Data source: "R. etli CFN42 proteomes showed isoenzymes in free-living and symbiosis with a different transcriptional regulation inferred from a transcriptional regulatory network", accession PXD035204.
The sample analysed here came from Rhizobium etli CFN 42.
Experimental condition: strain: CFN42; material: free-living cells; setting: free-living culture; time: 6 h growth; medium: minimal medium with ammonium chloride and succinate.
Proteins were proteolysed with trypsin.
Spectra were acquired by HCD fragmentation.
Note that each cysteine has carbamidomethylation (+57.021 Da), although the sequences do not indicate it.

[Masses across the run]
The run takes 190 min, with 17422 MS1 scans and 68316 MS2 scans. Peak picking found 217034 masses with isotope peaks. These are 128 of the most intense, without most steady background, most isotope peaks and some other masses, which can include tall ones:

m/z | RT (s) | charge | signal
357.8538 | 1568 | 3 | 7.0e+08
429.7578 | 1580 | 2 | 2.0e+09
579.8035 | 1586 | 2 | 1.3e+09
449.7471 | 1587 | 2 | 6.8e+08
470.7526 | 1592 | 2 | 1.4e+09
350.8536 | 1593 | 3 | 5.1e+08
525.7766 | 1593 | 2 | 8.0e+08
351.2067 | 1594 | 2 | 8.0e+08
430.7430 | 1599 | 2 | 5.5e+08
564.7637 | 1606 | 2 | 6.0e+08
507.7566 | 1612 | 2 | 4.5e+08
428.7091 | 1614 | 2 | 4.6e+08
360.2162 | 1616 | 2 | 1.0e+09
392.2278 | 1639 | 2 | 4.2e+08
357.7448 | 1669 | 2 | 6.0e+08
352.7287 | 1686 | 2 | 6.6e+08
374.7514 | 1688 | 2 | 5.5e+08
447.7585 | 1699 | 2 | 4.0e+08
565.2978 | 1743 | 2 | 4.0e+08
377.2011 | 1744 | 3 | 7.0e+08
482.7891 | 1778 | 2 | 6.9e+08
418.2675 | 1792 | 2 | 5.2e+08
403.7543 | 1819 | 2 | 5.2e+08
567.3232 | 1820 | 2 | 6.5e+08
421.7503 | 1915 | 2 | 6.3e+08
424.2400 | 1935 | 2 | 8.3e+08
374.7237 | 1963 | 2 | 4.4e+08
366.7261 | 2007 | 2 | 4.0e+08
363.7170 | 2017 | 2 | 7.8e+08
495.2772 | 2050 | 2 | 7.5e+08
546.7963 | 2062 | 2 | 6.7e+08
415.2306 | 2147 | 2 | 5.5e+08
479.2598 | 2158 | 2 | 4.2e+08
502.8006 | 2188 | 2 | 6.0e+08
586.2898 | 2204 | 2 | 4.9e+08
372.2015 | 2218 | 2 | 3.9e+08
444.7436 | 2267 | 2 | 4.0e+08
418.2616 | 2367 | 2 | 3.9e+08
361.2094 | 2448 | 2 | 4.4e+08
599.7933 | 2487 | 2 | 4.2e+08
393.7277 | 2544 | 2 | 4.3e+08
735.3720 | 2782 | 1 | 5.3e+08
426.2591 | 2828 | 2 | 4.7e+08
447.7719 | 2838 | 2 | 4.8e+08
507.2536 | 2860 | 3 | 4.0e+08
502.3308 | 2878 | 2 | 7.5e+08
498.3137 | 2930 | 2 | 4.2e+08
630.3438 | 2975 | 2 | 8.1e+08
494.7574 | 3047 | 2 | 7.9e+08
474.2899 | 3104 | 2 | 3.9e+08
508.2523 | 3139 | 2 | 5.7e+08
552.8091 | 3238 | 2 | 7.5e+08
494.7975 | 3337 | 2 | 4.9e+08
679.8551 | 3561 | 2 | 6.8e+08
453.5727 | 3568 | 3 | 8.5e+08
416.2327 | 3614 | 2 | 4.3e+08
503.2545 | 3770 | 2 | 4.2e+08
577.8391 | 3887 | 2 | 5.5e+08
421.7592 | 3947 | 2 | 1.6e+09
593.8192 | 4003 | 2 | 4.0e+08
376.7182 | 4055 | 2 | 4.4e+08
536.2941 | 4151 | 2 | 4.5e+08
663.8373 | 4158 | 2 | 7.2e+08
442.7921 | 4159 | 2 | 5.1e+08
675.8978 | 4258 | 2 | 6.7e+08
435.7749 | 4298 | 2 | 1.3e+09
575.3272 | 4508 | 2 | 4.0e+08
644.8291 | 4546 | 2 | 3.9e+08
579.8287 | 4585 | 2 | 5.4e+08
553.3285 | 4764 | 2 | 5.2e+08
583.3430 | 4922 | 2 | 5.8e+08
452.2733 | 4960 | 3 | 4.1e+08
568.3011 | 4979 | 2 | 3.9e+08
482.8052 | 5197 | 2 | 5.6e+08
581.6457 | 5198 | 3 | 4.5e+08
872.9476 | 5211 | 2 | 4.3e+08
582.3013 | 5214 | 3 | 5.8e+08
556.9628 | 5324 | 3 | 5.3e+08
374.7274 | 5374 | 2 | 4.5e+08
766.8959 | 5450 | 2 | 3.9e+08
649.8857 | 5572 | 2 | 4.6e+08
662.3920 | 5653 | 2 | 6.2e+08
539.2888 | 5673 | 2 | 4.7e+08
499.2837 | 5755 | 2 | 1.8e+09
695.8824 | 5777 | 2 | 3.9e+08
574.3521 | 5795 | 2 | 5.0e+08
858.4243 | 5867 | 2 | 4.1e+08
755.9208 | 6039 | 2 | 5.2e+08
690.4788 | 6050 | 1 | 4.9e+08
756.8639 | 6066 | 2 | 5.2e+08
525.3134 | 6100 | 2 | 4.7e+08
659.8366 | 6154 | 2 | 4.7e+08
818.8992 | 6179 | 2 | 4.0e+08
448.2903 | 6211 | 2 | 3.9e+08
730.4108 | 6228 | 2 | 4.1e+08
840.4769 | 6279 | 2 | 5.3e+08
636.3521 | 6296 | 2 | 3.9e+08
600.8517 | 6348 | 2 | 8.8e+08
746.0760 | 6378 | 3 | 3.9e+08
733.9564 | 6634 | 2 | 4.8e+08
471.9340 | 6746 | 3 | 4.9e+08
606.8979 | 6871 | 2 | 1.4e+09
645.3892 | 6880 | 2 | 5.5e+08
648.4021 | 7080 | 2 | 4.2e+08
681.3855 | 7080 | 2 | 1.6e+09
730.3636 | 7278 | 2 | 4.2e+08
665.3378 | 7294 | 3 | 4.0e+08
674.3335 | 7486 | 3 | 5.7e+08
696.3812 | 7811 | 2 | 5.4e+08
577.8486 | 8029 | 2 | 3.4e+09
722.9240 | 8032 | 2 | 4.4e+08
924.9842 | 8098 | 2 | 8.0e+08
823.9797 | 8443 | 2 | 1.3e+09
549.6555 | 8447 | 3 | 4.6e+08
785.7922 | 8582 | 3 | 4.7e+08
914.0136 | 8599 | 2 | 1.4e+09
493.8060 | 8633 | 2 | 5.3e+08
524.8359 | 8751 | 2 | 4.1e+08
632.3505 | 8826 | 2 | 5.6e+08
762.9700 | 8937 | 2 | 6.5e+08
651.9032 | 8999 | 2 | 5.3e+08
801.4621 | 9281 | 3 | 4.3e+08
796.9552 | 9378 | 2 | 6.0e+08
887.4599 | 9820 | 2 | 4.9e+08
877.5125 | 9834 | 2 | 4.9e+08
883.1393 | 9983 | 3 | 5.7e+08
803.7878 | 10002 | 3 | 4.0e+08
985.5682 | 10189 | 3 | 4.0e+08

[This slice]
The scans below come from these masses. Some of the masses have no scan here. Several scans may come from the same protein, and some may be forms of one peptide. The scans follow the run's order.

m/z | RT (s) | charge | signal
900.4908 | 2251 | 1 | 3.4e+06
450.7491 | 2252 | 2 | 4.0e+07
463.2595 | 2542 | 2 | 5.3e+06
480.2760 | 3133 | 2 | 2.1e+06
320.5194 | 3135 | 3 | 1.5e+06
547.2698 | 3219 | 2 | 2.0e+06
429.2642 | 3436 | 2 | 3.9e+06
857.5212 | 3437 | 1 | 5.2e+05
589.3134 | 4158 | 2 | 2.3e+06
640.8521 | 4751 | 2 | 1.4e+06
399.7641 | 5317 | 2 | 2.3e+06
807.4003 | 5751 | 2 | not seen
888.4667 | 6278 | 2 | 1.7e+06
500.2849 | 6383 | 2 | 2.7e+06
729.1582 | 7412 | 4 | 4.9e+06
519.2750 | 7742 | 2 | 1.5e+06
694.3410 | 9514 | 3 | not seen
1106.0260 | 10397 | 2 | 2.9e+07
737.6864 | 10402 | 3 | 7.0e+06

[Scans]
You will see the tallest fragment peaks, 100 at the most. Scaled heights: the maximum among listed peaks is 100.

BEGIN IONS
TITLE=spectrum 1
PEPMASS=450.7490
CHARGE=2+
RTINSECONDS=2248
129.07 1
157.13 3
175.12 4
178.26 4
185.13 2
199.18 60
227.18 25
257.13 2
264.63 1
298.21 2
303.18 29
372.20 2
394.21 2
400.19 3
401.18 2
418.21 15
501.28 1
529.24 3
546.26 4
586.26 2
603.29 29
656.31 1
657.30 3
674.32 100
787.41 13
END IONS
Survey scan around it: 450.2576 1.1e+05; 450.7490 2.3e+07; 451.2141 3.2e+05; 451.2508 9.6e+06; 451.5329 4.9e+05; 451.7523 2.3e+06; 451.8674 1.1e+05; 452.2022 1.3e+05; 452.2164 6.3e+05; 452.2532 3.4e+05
Top hit: LLQQENR
P(correct): 0.99
Source protein: Replication protein (NXC12_CH03020, A0AAN1BGU3)
Fragment annotation: 175.12 (y1); 418.21 (y3); 546.26 (y4); 674.32 (y5); 787.41 (y6); 394.21 (y6++); 227.18 (b2); 400.19 (y3-H2O); 401.18 (y3-NH3); 529.24 (y4-NH3); 264.63 (y4-H2O++); 656.31 (y5-H2O); 657.30 (y5-NH3); 199.18 (a2); 257.13 (int. QQ)

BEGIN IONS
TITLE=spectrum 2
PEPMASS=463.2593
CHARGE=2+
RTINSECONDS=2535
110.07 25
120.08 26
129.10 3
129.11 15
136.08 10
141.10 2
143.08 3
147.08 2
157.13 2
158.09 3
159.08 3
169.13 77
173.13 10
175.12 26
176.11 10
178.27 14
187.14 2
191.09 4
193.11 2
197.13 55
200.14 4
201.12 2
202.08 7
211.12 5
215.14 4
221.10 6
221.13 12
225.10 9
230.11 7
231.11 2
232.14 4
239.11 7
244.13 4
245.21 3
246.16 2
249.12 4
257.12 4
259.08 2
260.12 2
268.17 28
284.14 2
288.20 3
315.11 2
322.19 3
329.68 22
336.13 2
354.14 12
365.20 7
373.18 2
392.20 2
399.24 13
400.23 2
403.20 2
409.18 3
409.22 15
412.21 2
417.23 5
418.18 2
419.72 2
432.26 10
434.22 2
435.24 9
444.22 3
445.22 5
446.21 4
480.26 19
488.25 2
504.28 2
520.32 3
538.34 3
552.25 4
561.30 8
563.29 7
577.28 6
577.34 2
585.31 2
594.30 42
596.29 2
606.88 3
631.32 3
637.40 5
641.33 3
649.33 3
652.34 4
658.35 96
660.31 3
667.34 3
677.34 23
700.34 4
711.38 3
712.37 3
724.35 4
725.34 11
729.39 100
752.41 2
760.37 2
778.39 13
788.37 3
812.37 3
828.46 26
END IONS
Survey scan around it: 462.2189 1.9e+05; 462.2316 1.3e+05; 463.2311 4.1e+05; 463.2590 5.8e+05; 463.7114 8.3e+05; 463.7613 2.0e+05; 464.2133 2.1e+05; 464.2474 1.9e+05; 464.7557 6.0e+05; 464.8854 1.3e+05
Top hit: PVAPETVGR
P(correct): 0.99
Source protein: DNA mismatch repair protein MutL (mutL, Q2KBX7)
Fragment annotation: 175.12 (y1); 232.14 (y2); 432.26 (y4); 561.30 (y5); 658.35 (y6); 329.68 (y6++); 729.39 (y7); 365.20 (y7++); 828.46 (y8); 197.13 (b2); 268.17 (b3); 158.09 (y1-NH3); 641.33 (y6-NH3); 711.38 (y7-H2O); 712.37 (y7-NH3); 169.13 (a2); 173.13 (int. TV-CO); 201.12 (int. TV)

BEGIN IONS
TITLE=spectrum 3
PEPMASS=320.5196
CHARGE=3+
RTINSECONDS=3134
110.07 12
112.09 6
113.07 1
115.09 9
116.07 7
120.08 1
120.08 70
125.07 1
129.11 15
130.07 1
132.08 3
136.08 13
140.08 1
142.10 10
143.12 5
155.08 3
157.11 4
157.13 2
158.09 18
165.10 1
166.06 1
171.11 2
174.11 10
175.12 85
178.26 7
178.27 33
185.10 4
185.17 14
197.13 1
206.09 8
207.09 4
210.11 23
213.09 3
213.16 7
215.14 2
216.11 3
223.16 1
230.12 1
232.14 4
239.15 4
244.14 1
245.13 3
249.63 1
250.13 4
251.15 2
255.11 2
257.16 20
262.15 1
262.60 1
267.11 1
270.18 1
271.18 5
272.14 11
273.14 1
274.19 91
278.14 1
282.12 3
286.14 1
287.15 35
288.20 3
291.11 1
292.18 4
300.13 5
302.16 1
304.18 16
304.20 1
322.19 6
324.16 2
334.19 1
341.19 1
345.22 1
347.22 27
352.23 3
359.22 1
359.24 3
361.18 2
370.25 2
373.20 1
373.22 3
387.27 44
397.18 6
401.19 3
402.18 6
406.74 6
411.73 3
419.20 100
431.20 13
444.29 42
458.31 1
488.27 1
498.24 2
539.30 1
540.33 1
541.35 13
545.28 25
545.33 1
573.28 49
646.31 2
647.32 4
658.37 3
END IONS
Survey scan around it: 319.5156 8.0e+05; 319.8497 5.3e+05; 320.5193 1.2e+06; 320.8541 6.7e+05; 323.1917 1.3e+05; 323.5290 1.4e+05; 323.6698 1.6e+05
Top hit: FRDPGLVR
P(correct): 0.99
Source protein: DNA mismatch repair protein MutL (mutL, Q2KBX7)
Fragment annotation: 175.12 (y1); 274.19 (y2); 387.27 (y3); 444.29 (y4); 541.35 (y5); 271.18 (y5++); 406.74 (y7++); 304.18 (b2); 419.20 (b3); 210.11 (b3++); 573.28 (b5); 157.11 (y1-H2O); 158.09 (y1-NH3); 257.16 (y2-NH3); 370.25 (y3-NH3); 287.15 (b2-NH3); 401.19 (b3-H2O); 402.18 (b3-NH3); 498.24 (b4-H2O); 249.63 (b4-H2O++); 278.14 (b5-H2O++); 545.28 (a5); 143.12 (int. GL-CO); 155.08 (int. PG); 171.11 (int. GL); 185.17 (int. LV-CO); 213.09 (int. DP); 213.16 (int. LV); 270.18 (int. GLV); 272.14 (int. RD); 112.09 (immonium R-NH3); 120.08 (immonium F)

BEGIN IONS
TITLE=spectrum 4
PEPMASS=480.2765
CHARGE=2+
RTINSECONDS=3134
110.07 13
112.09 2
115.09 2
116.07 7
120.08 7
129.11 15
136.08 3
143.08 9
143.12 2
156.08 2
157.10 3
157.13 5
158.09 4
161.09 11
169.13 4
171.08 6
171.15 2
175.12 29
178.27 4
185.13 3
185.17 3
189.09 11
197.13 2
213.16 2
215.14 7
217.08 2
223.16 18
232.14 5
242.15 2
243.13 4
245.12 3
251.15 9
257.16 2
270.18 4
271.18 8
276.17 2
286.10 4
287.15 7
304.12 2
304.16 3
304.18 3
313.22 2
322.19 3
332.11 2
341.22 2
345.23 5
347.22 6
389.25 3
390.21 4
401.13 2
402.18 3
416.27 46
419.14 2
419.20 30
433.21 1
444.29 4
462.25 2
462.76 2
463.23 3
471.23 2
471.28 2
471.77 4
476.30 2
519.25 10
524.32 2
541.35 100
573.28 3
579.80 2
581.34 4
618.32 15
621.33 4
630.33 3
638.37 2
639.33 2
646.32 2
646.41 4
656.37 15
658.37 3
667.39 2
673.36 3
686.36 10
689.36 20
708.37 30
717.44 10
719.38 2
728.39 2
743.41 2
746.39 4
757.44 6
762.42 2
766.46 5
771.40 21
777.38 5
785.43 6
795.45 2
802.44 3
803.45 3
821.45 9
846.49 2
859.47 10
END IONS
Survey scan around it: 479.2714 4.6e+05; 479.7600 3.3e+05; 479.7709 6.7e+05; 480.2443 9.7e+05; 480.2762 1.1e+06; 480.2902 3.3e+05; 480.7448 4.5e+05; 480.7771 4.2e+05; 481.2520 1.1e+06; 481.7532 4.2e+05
Same neutral mass as scan 3, at another charge and at about the same time. Recurring here: scan 3's b2, b3, b5, y1, y4, y5 and y5++.
Top hit: FRDPGLVR
P(correct): 0.99
Source protein: DNA mismatch repair protein MutL (mutL, Q2KBX7)
Fragment annotation: 175.12 (y1); 444.29 (y4); 541.35 (y5); 271.18 (y5++); 656.37 (y6); 304.18 (b2); 419.20 (b3); 573.28 (b5); 686.36 (b6); 785.43 (b7); 158.09 (y1-NH3); 257.16 (y2-NH3); 524.32 (y5-NH3); 638.37 (y6-H2O); 795.45 (y7-NH3); 287.15 (b2-NH3); 402.18 (b3-NH3); 658.37 (a6); 757.44 (a7); 471.28 (p-H2O++); 471.77 (p-NH3++); 112.09 (immonium R-NH3); 120.08 (immonium F)
Looks chimeric with: VGLAVESQR, charge 2, m/z 479.77; its peaks: 157.10 (b2); 270.18 (b3); 341.22 (b4); 390.21 (y3); 519.25 (y4); 618.32 (y5); 689.36 (y6); 802.44 (y7); 859.47 (y8)

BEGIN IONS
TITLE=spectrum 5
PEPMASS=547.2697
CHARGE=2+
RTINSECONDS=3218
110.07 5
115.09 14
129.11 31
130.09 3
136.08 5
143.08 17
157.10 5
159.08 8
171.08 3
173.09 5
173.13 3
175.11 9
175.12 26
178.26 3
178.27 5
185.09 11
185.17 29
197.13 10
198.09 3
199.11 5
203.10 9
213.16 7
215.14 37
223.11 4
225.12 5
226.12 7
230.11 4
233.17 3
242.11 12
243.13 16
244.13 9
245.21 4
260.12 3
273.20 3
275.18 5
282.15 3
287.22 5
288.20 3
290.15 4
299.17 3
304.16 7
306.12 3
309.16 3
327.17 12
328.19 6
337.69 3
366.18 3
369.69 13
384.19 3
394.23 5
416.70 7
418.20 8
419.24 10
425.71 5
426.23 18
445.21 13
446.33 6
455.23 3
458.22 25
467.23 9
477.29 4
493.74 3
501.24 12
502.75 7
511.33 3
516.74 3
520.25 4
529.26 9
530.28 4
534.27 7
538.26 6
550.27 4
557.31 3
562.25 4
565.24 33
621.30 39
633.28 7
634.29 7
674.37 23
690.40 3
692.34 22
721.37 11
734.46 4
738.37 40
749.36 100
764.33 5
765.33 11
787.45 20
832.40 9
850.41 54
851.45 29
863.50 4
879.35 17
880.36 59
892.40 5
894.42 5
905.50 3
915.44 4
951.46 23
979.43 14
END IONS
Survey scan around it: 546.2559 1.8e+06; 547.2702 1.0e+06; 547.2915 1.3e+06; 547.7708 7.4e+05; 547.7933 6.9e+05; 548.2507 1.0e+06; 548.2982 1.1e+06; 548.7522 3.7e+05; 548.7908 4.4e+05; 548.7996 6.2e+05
Top hit: AATTGASDMLR
P(correct): 0.99
Source protein: DNA mismatch repair protein MutL (mutL, Q2KBX7)
Fragment annotation: 175.12 (y1); 288.20 (y2); 419.24 (y3); 534.27 (y4); 621.30 (y5); 692.34 (y6); 749.36 (y7); 850.41 (y8); 425.71 (y8++); 951.46 (y9); 143.08 (b2); 244.13 (b3); 366.18 (y7-H2O++); 832.40 (y8-H2O); 416.70 (y8-H2O++); 467.23 (y9-H2O++); 502.75 (y10-H2O++); 226.12 (b3-H2O); 327.17 (b4-H2O); 384.19 (b5-H2O); 455.23 (b6-H2O); 115.09 (a2); 538.26 (p-H2O++); 230.11 (int. TGA); 242.11 (int. TTG-H2O); 260.12 (int. TTG)
Looks chimeric with: IVDMAEEER, charge 2, m/z 546.26; its peaks: 213.16 (b2); 304.16 (y2); 328.19 (b3); 562.25 (y4); 633.28 (y5); 764.33 (y6); 879.35 (y7)

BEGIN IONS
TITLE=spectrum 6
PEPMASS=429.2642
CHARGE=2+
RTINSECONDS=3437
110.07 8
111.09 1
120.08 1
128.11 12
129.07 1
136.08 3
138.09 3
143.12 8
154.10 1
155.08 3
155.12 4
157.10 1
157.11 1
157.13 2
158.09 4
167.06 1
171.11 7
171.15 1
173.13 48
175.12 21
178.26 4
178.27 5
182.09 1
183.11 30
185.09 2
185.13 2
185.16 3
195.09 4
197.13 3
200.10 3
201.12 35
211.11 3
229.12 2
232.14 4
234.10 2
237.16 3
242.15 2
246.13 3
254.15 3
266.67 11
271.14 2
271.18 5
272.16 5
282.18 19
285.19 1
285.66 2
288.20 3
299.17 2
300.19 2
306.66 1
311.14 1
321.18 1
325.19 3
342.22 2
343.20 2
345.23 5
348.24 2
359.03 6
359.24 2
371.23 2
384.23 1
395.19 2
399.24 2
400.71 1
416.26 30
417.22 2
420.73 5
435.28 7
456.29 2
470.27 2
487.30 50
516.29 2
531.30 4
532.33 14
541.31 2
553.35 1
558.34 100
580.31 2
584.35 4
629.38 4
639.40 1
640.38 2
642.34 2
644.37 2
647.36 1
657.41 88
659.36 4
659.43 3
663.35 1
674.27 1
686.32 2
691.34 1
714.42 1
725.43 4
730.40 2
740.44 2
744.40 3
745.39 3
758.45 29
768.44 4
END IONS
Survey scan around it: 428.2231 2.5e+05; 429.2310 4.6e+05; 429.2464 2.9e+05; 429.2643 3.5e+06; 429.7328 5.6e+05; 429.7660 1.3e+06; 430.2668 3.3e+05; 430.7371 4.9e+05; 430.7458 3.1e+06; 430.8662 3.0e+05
Top hit: VTVAAGALR
P(correct): 0.99
Source protein: Hypothetical conserved protein (RHE_PE00339, Q2K0X9)
Fragment annotation: 175.12 (y1); 288.20 (y2); 359.24 (y3); 416.26 (y4); 487.30 (y5); 558.34 (y6); 657.41 (y7); 758.45 (y8); 201.12 (b2); 300.19 (b3); 371.23 (b4); 157.11 (y1-H2O); 158.09 (y1-NH3); 271.18 (y2-NH3); 342.22 (y3-NH3); 399.24 (y4-NH3); 470.27 (y5-NH3); 541.31 (y6-NH3); 640.38 (y7-NH3); 740.44 (y8-H2O); 183.11 (b2-H2O); 282.18 (b3-H2O); 173.13 (a2); 129.07 (int. AG); 143.12 (int. VA-CO); 157.13 (int. AL-CO); 171.11 (int. VA); 185.13 (int. AL); 200.10 (int. AAG); 242.15 (int. VAA); 254.15 (int. TVA-H2O); 271.14 (int. AAGA); 272.16 (int. TVA); 299.17 (int. VAAG); 343.20 (int. TVAA)

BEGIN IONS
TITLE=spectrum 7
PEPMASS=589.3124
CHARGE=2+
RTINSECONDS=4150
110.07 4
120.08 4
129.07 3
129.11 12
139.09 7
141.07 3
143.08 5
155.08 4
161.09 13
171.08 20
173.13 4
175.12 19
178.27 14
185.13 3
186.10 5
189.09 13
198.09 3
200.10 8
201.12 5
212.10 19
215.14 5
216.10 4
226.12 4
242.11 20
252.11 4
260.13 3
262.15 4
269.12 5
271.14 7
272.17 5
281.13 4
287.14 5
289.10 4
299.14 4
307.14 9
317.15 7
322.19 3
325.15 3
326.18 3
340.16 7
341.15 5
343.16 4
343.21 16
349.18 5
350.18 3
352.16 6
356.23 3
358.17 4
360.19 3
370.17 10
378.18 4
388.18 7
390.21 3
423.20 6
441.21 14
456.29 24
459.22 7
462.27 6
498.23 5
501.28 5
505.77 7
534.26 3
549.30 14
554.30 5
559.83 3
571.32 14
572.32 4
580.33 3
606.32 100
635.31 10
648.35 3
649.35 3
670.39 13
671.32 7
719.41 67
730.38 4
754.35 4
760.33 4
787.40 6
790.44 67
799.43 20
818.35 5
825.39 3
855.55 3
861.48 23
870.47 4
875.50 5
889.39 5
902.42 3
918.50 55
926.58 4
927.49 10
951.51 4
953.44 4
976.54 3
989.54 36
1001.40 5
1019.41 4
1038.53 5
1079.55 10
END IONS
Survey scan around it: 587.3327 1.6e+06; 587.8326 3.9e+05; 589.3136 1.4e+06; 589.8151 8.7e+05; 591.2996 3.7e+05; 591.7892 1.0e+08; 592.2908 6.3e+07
Top hit: TSAGAALGSLSSR
P(correct): 0.99
Source protein: Flagellin (flaCch1, Q2KCF1)
Fragment annotation: 175.12 (y1); 262.15 (y2); 349.18 (y3); 462.27 (y4); 549.30 (y5); 606.32 (y6); 719.41 (y7); 790.44 (y8); 861.48 (y9); 918.50 (y10); 989.54 (y11); 189.09 (b2); 260.13 (b3); 317.15 (b4); 388.18 (b5); 459.22 (b6); 171.08 (b2-H2O); 242.11 (b3-H2O); 299.14 (b4-H2O); 370.17 (b5-H2O); 441.21 (b6-H2O); 554.30 (b7-H2O); 161.09 (a2); 360.19 (a5); 129.07 (int. AG); 143.08 (int. AA); 173.13 (int. SL-CO); 185.13 (int. AL); 198.09 (int. SAG-H2O); 200.10 (int. AGA); 201.12 (int. SL); 216.10 (int. SAG); 271.14 (int. AGAA); 287.14 (int. SAGA)

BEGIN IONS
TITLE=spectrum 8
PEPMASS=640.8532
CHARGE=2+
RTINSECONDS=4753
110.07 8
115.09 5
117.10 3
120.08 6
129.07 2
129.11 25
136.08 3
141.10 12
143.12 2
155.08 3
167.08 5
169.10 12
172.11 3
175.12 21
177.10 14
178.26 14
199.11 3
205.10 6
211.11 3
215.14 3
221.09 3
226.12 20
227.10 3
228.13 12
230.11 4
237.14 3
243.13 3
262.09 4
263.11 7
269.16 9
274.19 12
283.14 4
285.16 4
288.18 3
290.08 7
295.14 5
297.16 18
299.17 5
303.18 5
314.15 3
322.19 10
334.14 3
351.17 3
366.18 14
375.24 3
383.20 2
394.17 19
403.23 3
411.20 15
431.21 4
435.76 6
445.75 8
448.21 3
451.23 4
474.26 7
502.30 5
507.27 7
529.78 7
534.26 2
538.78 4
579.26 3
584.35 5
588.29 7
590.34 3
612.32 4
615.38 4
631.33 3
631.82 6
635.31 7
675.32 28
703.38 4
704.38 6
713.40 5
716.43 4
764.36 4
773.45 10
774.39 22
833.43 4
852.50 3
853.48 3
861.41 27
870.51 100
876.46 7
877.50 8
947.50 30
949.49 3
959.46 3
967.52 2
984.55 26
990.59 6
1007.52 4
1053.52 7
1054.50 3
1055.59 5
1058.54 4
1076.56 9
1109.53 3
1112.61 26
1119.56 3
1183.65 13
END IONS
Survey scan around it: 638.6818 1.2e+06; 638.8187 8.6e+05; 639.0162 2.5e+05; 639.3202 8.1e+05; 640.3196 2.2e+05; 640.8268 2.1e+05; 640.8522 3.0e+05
Top hit: PAGANPGTIVEVR
P(correct): 0.99
Source protein: DNA mismatch repair protein MutL (mutL, Q2KBX7)
Fragment annotation: 175.12 (y1); 274.19 (y2); 403.23 (y3); 502.30 (y4); 615.38 (y5); 716.43 (y6); 773.45 (y7); 870.51 (y8); 435.76 (y8++); 984.55 (y9); 1055.59 (y10); 1112.61 (y11); 1183.65 (y12); 169.10 (b2); 226.12 (b3); 297.16 (b4); 411.20 (b5); 1007.52 (b11); 852.50 (y8-H2O); 853.48 (y8-NH3); 967.52 (y9-NH3); 394.17 (b5-NH3); 141.10 (a2); 269.16 (a4); 383.20 (a5); 129.07 (int. AG); 155.08 (int. PG); 215.14 (int. TI); 283.14 (int. ANP); 314.15 (int. AGAN)

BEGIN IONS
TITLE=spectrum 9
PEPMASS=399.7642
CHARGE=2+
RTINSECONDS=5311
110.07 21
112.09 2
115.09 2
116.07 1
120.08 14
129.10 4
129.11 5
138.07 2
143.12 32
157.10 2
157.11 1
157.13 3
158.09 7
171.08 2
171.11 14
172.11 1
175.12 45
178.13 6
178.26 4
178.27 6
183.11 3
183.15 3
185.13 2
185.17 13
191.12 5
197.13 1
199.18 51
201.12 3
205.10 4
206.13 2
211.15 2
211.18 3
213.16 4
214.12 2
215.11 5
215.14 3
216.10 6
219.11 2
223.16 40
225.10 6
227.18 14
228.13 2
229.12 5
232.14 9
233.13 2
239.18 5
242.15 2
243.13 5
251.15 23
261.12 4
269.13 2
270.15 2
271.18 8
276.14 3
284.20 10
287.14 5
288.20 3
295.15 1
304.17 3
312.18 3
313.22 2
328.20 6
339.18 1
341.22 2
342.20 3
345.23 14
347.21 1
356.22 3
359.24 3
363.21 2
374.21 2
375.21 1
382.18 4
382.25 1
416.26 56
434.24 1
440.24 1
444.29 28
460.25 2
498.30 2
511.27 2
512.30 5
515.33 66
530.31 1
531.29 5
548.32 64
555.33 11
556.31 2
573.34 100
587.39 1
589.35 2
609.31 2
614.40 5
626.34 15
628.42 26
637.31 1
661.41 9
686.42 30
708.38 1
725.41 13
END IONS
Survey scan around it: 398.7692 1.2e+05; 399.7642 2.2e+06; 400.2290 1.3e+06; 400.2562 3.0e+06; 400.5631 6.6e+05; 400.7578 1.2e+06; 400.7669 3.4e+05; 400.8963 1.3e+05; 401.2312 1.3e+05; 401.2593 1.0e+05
Top hit: GLIVGAIR
P(correct): 0.99
Source protein: DNA mismatch repair protein MutL (mutL, Q2KBX7)
Fragment annotation: 175.12 (y1); 288.20 (y2); 359.24 (y3); 416.26 (y4); 515.33 (y5); 628.42 (y6); 171.11 (b2); 284.20 (b3); 157.11 (y1-H2O); 158.09 (y1-NH3); 271.18 (y2-NH3); 498.30 (y5-NH3); 143.12 (a2); 228.13 (int. VGA); 242.15 (int. GAI); 341.22 (int. IVGA); 112.09 (immonium R-NH3)
Looks chimeric with: VAFGVVNLSHR, charge 3, m/z 400.23; its peaks: 312.18 (y2); 375.21 (b4); 512.30 (y4); 573.34 (b6); 626.34 (y5); 725.41 (y6)

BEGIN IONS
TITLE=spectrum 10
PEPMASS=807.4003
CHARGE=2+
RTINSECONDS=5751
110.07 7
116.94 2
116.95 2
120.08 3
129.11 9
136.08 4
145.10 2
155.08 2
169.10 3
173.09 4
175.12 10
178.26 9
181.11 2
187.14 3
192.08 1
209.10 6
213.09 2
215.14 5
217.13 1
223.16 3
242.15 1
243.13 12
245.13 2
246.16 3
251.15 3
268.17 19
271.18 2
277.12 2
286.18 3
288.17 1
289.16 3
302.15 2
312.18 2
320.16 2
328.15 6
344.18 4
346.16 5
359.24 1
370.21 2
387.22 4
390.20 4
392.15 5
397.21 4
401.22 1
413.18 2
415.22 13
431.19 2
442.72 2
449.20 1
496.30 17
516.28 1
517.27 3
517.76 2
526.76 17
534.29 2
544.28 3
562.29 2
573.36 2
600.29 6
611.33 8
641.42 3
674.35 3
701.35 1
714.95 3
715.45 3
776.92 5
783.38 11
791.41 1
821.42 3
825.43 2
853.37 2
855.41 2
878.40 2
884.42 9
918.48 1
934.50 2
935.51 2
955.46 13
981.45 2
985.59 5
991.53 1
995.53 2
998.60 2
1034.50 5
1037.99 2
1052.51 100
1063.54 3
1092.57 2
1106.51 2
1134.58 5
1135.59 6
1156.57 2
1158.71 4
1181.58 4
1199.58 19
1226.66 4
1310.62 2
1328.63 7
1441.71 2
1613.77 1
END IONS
Top hit: ATLEFPATGDDHLAR
P(correct): 0.99
Source protein: DNA mismatch repair protein MutL (mutL, Q2KBX7)
Fragment annotation: 175.12 (y1); 246.16 (y2); 359.24 (y3); 496.30 (y4); 611.33 (y5); 783.38 (y7); 884.42 (y8); 442.72 (y8++); 955.46 (y9); 1052.51 (y10); 526.76 (y10++); 1199.58 (y11); 600.29 (y11++); 1328.63 (y12); 1441.71 (y13); 173.09 (b2); 286.18 (b3); 415.22 (b4); 562.29 (b5); 1034.50 (y10-H2O); 517.76 (y10-H2O++); 1181.58 (y11-H2O); 1310.62 (y12-H2O); 155.08 (b2-H2O); 268.17 (b3-H2O); 397.21 (b4-H2O); 544.28 (b5-H2O); 145.10 (a2); 387.22 (a4); 534.29 (a5); 169.10 (int. PA); 187.14 (int. TL-CO); 215.14 (int. TL); 217.13 (int. FP-CO); 223.16 (int. HL-CO); 243.13 (int. LE); 245.13 (int. FP); 251.15 (int. HL); 277.12 (int. EF); 344.18 (int. TLE); 390.20 (int. LEF); 110.07 (immonium H); 120.08 (immonium F)
Looks chimeric with: AHHISEMPDEHAELFGEAIER, charge 3, m/z 806.71; its peaks: 209.10 (b2); 346.16 (b3); 674.35 (y6); 821.42 (y7); 934.50 (y8); 1063.54 (y9); 1134.58 (y10)

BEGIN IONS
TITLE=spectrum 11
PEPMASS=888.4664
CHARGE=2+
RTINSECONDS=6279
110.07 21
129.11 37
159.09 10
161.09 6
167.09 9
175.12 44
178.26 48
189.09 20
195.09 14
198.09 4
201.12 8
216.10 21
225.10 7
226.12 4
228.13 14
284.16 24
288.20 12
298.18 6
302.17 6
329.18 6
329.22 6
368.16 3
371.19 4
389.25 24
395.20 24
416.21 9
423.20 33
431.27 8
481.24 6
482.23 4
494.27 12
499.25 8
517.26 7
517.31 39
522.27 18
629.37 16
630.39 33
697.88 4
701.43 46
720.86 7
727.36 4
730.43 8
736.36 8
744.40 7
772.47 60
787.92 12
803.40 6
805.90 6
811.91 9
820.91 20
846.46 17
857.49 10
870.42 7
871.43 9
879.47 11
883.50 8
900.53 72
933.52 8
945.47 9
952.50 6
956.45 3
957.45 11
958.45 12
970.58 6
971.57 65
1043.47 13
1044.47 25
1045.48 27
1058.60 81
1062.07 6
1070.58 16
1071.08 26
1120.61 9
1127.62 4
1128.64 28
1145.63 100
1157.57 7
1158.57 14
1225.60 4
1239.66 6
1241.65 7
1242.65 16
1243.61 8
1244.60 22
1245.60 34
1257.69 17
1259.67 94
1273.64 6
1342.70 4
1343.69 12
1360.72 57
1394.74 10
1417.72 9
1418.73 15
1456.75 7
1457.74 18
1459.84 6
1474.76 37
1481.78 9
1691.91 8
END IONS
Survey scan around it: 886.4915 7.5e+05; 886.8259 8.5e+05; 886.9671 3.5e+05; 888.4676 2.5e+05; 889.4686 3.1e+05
Top hit: TSINTNSSAQAALQTLR
P(correct): 0.99
Source protein: Flagellin (flaCch1, Q2KCF1)
Fragment annotation: 175.12 (y1); 288.20 (y2); 389.25 (y3); 517.31 (y4); 630.39 (y5); 701.43 (y6); 772.47 (y7); 900.53 (y8); 971.57 (y9); 1058.60 (y10); 1145.63 (y11); 1259.67 (y12); 1360.72 (y13); 1474.76 (y14); 189.09 (b2); 302.17 (b3); 416.21 (b4); 517.26 (b5); 883.50 (y8-NH3); 1127.62 (y11-H2O); 1241.65 (y12-H2O); 1242.65 (y12-NH3); 1342.70 (y13-H2O); 1343.69 (y13-NH3); 1456.75 (y14-H2O); 1457.74 (y14-NH3); 284.16 (b3-H2O); 499.25 (b5-H2O); 161.09 (a2); 879.47 (p-H2O++); 198.09 (int. NT-H2O); 201.12 (int. SI); 216.10 (int. NT); 228.13 (int. IN); 329.18 (int. INT)

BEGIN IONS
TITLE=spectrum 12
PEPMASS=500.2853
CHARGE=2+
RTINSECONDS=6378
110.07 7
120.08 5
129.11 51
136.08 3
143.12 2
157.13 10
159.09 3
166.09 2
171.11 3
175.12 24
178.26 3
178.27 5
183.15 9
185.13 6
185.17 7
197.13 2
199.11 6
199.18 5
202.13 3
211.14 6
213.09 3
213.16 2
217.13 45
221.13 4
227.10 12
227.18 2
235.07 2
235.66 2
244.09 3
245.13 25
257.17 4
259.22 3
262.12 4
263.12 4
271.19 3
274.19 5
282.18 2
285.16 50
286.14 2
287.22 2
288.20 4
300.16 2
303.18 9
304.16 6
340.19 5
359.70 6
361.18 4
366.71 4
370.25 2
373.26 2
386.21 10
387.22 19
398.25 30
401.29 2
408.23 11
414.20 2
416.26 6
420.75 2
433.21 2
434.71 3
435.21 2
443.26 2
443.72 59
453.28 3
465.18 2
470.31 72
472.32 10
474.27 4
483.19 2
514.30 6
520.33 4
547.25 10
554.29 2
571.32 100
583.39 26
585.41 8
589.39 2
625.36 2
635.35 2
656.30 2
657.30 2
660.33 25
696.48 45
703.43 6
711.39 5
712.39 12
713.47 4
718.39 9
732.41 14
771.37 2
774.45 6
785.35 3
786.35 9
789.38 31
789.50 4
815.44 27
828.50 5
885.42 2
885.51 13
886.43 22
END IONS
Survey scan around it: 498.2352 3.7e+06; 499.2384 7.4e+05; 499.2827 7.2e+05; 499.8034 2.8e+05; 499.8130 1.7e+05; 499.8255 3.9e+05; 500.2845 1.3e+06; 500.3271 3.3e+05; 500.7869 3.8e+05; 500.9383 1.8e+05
Top hit: LAPFPIADR
P(correct): 0.85
Source protein: Hypothetical conserved protein (RHE_PE00339, Q2K0X9)
Fragment annotation: 175.12 (y1); 361.18 (y3); 474.27 (y4); 571.32 (y5); 718.39 (y6); 359.70 (y6++); 815.44 (y7); 408.23 (y7++); 185.13 (b2); 282.18 (b3); 554.29 (y5-NH3); 157.13 (a2); 300.16 (int. IAD); 120.08 (immonium F)

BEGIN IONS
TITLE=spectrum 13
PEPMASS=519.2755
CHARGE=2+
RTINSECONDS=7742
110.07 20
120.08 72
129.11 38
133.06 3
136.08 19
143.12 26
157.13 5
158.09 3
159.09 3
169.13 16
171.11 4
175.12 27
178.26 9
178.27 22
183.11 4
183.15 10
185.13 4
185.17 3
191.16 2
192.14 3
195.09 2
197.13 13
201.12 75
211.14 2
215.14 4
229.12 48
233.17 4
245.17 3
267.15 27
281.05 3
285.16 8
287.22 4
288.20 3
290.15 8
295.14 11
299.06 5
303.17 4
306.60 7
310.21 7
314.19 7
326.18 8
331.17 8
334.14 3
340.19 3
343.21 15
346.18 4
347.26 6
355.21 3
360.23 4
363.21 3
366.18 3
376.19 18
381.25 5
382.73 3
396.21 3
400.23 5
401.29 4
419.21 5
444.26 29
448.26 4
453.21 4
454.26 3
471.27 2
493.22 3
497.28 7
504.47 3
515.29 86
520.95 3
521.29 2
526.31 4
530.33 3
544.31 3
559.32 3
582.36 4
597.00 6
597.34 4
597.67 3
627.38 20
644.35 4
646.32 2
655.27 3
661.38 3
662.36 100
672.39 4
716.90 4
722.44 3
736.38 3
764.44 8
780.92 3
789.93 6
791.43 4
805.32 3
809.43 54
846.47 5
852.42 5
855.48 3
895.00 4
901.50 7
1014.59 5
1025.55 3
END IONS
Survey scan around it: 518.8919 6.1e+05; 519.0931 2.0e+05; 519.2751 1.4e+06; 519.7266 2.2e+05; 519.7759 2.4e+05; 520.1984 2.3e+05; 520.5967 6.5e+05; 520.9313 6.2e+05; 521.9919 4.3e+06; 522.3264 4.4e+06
Top hit: DLFFATPAR
P(correct): 0.99
Source protein: DNA mismatch repair protein MutL (mutL, Q2KBX7)
Fragment annotation: 175.12 (y1); 343.21 (y3); 444.26 (y4); 515.29 (y5); 662.36 (y6); 809.43 (y7); 229.12 (b2); 376.19 (b3); 158.09 (y1-NH3); 326.18 (y3-NH3); 497.28 (y5-H2O); 644.35 (y6-H2O); 396.21 (y7-H2O++); 201.12 (a2); 267.15 (int. FF-CO); 295.14 (int. FF); 366.18 (int. FFA); 120.08 (immonium F)

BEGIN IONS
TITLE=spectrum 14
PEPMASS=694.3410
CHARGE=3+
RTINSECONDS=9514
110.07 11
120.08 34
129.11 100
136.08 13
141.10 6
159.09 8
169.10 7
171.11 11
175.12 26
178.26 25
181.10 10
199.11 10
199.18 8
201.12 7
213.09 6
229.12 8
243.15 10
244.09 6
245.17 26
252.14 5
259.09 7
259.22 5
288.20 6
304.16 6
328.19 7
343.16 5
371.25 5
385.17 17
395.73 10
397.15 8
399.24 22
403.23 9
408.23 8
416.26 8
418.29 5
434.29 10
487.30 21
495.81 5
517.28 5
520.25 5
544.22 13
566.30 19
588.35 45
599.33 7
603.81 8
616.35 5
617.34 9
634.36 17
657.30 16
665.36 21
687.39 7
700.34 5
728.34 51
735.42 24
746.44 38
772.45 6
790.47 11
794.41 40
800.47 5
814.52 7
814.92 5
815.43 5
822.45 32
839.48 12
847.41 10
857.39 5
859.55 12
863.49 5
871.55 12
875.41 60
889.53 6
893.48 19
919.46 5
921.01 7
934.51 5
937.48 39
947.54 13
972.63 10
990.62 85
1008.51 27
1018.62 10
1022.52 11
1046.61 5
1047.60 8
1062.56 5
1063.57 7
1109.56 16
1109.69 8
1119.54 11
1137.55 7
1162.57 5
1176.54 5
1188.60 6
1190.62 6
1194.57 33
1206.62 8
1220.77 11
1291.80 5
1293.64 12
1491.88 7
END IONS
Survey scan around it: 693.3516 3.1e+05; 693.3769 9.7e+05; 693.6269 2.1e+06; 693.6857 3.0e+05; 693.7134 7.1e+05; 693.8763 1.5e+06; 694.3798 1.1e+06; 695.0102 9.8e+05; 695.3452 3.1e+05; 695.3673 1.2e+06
Top hit: DSGHFLAFPTADSFTAQIR
P(correct): 0.99
Source protein: Hypothetical conserved protein (RHE_PE00339, Q2K0X9)
Fragment annotation: 175.12 (y1); 288.20 (y2); 416.26 (y3); 487.30 (y4); 588.35 (y5); 735.42 (y6); 822.45 (y7); 937.48 (y8); 1008.51 (y9); 1109.56 (y10); 1206.62 (y11); 603.81 (y11++); 397.15 (b4); 544.22 (b5); 657.30 (b6); 728.34 (b7); 875.41 (b8); 919.46 (y8-H2O); 1188.60 (y11-H2O); 857.39 (b8-H2O); 700.34 (a7); 847.41 (a8); 385.17 (int. PTAD); 110.07 (immonium H); 120.08 (immonium F)

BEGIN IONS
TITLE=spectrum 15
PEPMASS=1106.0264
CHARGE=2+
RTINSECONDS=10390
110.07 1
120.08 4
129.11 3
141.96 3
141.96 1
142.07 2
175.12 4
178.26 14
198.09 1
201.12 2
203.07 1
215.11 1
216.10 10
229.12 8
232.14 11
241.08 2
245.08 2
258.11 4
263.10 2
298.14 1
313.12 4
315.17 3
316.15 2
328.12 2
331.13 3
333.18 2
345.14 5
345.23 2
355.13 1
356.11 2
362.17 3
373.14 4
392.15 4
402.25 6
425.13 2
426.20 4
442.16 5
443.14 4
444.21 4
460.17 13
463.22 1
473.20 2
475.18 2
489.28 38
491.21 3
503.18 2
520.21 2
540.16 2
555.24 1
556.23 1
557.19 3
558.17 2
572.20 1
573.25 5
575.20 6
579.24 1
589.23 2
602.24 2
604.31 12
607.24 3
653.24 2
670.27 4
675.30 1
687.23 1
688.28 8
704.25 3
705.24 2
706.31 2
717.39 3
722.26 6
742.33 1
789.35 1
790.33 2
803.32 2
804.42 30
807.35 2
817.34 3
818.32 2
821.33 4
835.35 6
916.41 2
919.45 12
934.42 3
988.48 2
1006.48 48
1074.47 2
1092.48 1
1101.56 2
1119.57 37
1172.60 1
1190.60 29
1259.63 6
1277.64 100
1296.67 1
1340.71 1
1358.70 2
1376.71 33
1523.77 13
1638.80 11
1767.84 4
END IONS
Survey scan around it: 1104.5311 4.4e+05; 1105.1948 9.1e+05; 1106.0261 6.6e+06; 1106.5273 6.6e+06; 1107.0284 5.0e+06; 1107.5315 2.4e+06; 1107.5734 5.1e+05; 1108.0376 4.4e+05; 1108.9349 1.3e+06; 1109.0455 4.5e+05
Top hit: IDSQEDFVSALSDSIDSGIGR
P(correct): 0.99
Source protein: Flagellin (flaCch1, Q2KCF1)
Fragment annotation: 175.12 (y1); 232.14 (y2); 345.23 (y3); 402.25 (y4); 489.28 (y5); 604.31 (y6); 717.39 (y7); 804.42 (y8); 919.45 (y9); 1006.48 (y10); 1119.57 (y11); 1190.60 (y12); 1277.64 (y13); 1376.71 (y14); 1523.77 (y15); 1638.80 (y16); 1767.84 (y17); 229.12 (b2); 316.15 (b3); 444.21 (b4); 573.25 (b5); 688.28 (b6); 835.35 (b7); 934.42 (b8); 1092.48 (b10); 215.11 (y2-NH3); 988.48 (y10-H2O); 1101.56 (y11-H2O); 1172.60 (y12-H2O); 1259.63 (y13-H2O); 1358.70 (y14-H2O); 298.14 (b3-H2O); 426.20 (b4-H2O); 555.24 (b5-H2O); 670.27 (b6-H2O); 817.34 (b7-H2O); 818.32 (b7-NH3); 916.41 (b8-H2O); 1074.47 (b10-H2O); 201.12 (a2); 807.35 (a7); 198.09 (int. SQ-H2O); 203.07 (int. DS); 216.10 (int. SQ); 245.08 (int. ED); 258.11 (int. QE); 263.10 (int. DF); 313.12 (int. DSQ-H2O); 315.17 (int. SGIG); 331.13 (int. DSQ); 345.14 (int. SQE); 355.13 (int. QED-H2O); 362.17 (int. DFV); 373.14 (int. QED); 392.15 (int. EDF); 460.17 (int. DSQE); 491.21 (int. EDFV); 520.21 (int. QEDF); 120.08 (immonium F)

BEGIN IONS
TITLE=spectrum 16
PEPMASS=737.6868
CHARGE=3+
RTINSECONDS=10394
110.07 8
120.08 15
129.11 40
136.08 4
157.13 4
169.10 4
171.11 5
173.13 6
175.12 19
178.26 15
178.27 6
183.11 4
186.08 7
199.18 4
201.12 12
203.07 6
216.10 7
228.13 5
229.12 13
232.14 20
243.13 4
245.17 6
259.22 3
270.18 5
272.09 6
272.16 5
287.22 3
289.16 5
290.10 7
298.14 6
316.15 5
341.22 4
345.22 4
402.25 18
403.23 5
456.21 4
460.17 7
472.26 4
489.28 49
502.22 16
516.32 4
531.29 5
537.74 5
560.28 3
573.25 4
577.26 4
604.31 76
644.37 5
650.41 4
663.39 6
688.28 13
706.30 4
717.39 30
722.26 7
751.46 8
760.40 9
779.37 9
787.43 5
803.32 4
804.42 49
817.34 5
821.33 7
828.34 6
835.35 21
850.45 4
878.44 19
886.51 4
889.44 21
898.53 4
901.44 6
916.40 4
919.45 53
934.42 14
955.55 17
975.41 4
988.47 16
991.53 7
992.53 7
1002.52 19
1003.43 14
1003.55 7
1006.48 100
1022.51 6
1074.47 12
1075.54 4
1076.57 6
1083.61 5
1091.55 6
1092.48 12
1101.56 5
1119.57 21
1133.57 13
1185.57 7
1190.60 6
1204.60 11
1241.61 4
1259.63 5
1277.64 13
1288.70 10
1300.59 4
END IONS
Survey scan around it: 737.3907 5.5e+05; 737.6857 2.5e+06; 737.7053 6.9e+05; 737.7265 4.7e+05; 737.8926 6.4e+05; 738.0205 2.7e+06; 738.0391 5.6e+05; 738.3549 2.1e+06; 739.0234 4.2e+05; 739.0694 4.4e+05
Same neutral mass as scan 15, in a different charge state and at about the same time. Recurring here: scan 15's y6, y7, y8, y9, y10, y11, y12 and y13.
Top hit: IDSQEDFVSALSDSIDSGIGR
P(correct): 0.99
Source protein: Flagellin (flaCch1, Q2KCF1)
Fragment annotation: 175.12 (y1); 232.14 (y2); 345.22 (y3); 402.25 (y4); 489.28 (y5); 604.31 (y6); 717.39 (y7); 804.42 (y8); 919.45 (y9); 1006.48 (y10); 1119.57 (y11); 1190.60 (y12); 1277.64 (y13); 229.12 (b2); 316.15 (b3); 573.25 (b5); 688.28 (b6); 835.35 (b7); 934.42 (b8); 1092.48 (b10); 901.44 (y9-H2O); 988.47 (y10-H2O); 1101.56 (y11-H2O); 1259.63 (y13-H2O); 298.14 (b3-H2O); 817.34 (b7-H2O); 916.40 (b8-H2O); 1074.47 (b10-H2O); 201.12 (a2); 171.11 (int. GI); 203.07 (int. DS); 216.10 (int. SQ); 228.13 (int. GIG); 272.09 (int. SDS-H2O); 272.16 (int. SAL); 290.10 (int. SDS); 460.17 (int. DSQE); 120.08 (immonium F)

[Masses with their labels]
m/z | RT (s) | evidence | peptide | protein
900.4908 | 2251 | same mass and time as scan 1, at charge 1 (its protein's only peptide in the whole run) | LLQQENR | Replication protein (A0AAN1BGU3) (rests on one peptide)
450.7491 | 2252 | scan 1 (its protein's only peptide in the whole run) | LLQQENR | Replication protein (A0AAN1BGU3) (rests on one peptide)
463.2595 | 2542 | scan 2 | PVAPETVGR | mutL
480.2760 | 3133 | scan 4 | FRDPGLVR | mutL
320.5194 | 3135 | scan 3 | FRDPGLVR | mutL
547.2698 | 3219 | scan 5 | AATTGASDMLR | mutL
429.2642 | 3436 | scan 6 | VTVAAGALR | Hypothetical conserved protein (Q2K0X9)
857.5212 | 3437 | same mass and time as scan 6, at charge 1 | VTVAAGALR | Hypothetical conserved protein (Q2K0X9)
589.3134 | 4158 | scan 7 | TSAGAALGSLSSR | flaCch1
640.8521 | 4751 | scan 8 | PAGANPGTIVEVR | mutL
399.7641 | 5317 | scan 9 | GLIVGAIR | mutL
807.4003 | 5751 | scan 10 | ATLEFPATGDDHLAR | mutL
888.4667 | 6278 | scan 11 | TSINTNSSAQAALQTLR | flaCch1
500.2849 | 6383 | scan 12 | LAPFPIADR | Hypothetical conserved protein (Q2K0X9)
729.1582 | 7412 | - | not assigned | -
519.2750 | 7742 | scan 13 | DLFFATPAR | mutL
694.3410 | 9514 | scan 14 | DSGHFLAFPTADSFTAQIR | Hypothetical conserved protein (Q2K0X9)
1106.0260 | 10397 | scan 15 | IDSQEDFVSALSDSIDSGIGR | flaCch1
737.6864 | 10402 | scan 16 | IDSQEDFVSALSDSIDSGIGR | flaCch1

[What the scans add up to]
- Scans 2, 3, 4, 5, 8, 9, 10 and 13: 7 peptides of DNA mismatch repair protein MutL (mutL, Q2KBX7). These scans cover residues 133-154, 192-206, 306-321, 331-341 and 410-418 of its 610 residues.
- Scans 6, 12 and 14: 3 peptides of Hypothetical conserved protein (RHE_PE00339, Q2K0X9). These scans cover residues 45-63, 127-135 and 150-158 of its 194 residues.
- Scans 7, 11, 15 and 16: 3 peptides of Flagellin (flaCch1, Q2KCF1). These scans cover residues 2-18 and 226-259 of its 301 residues.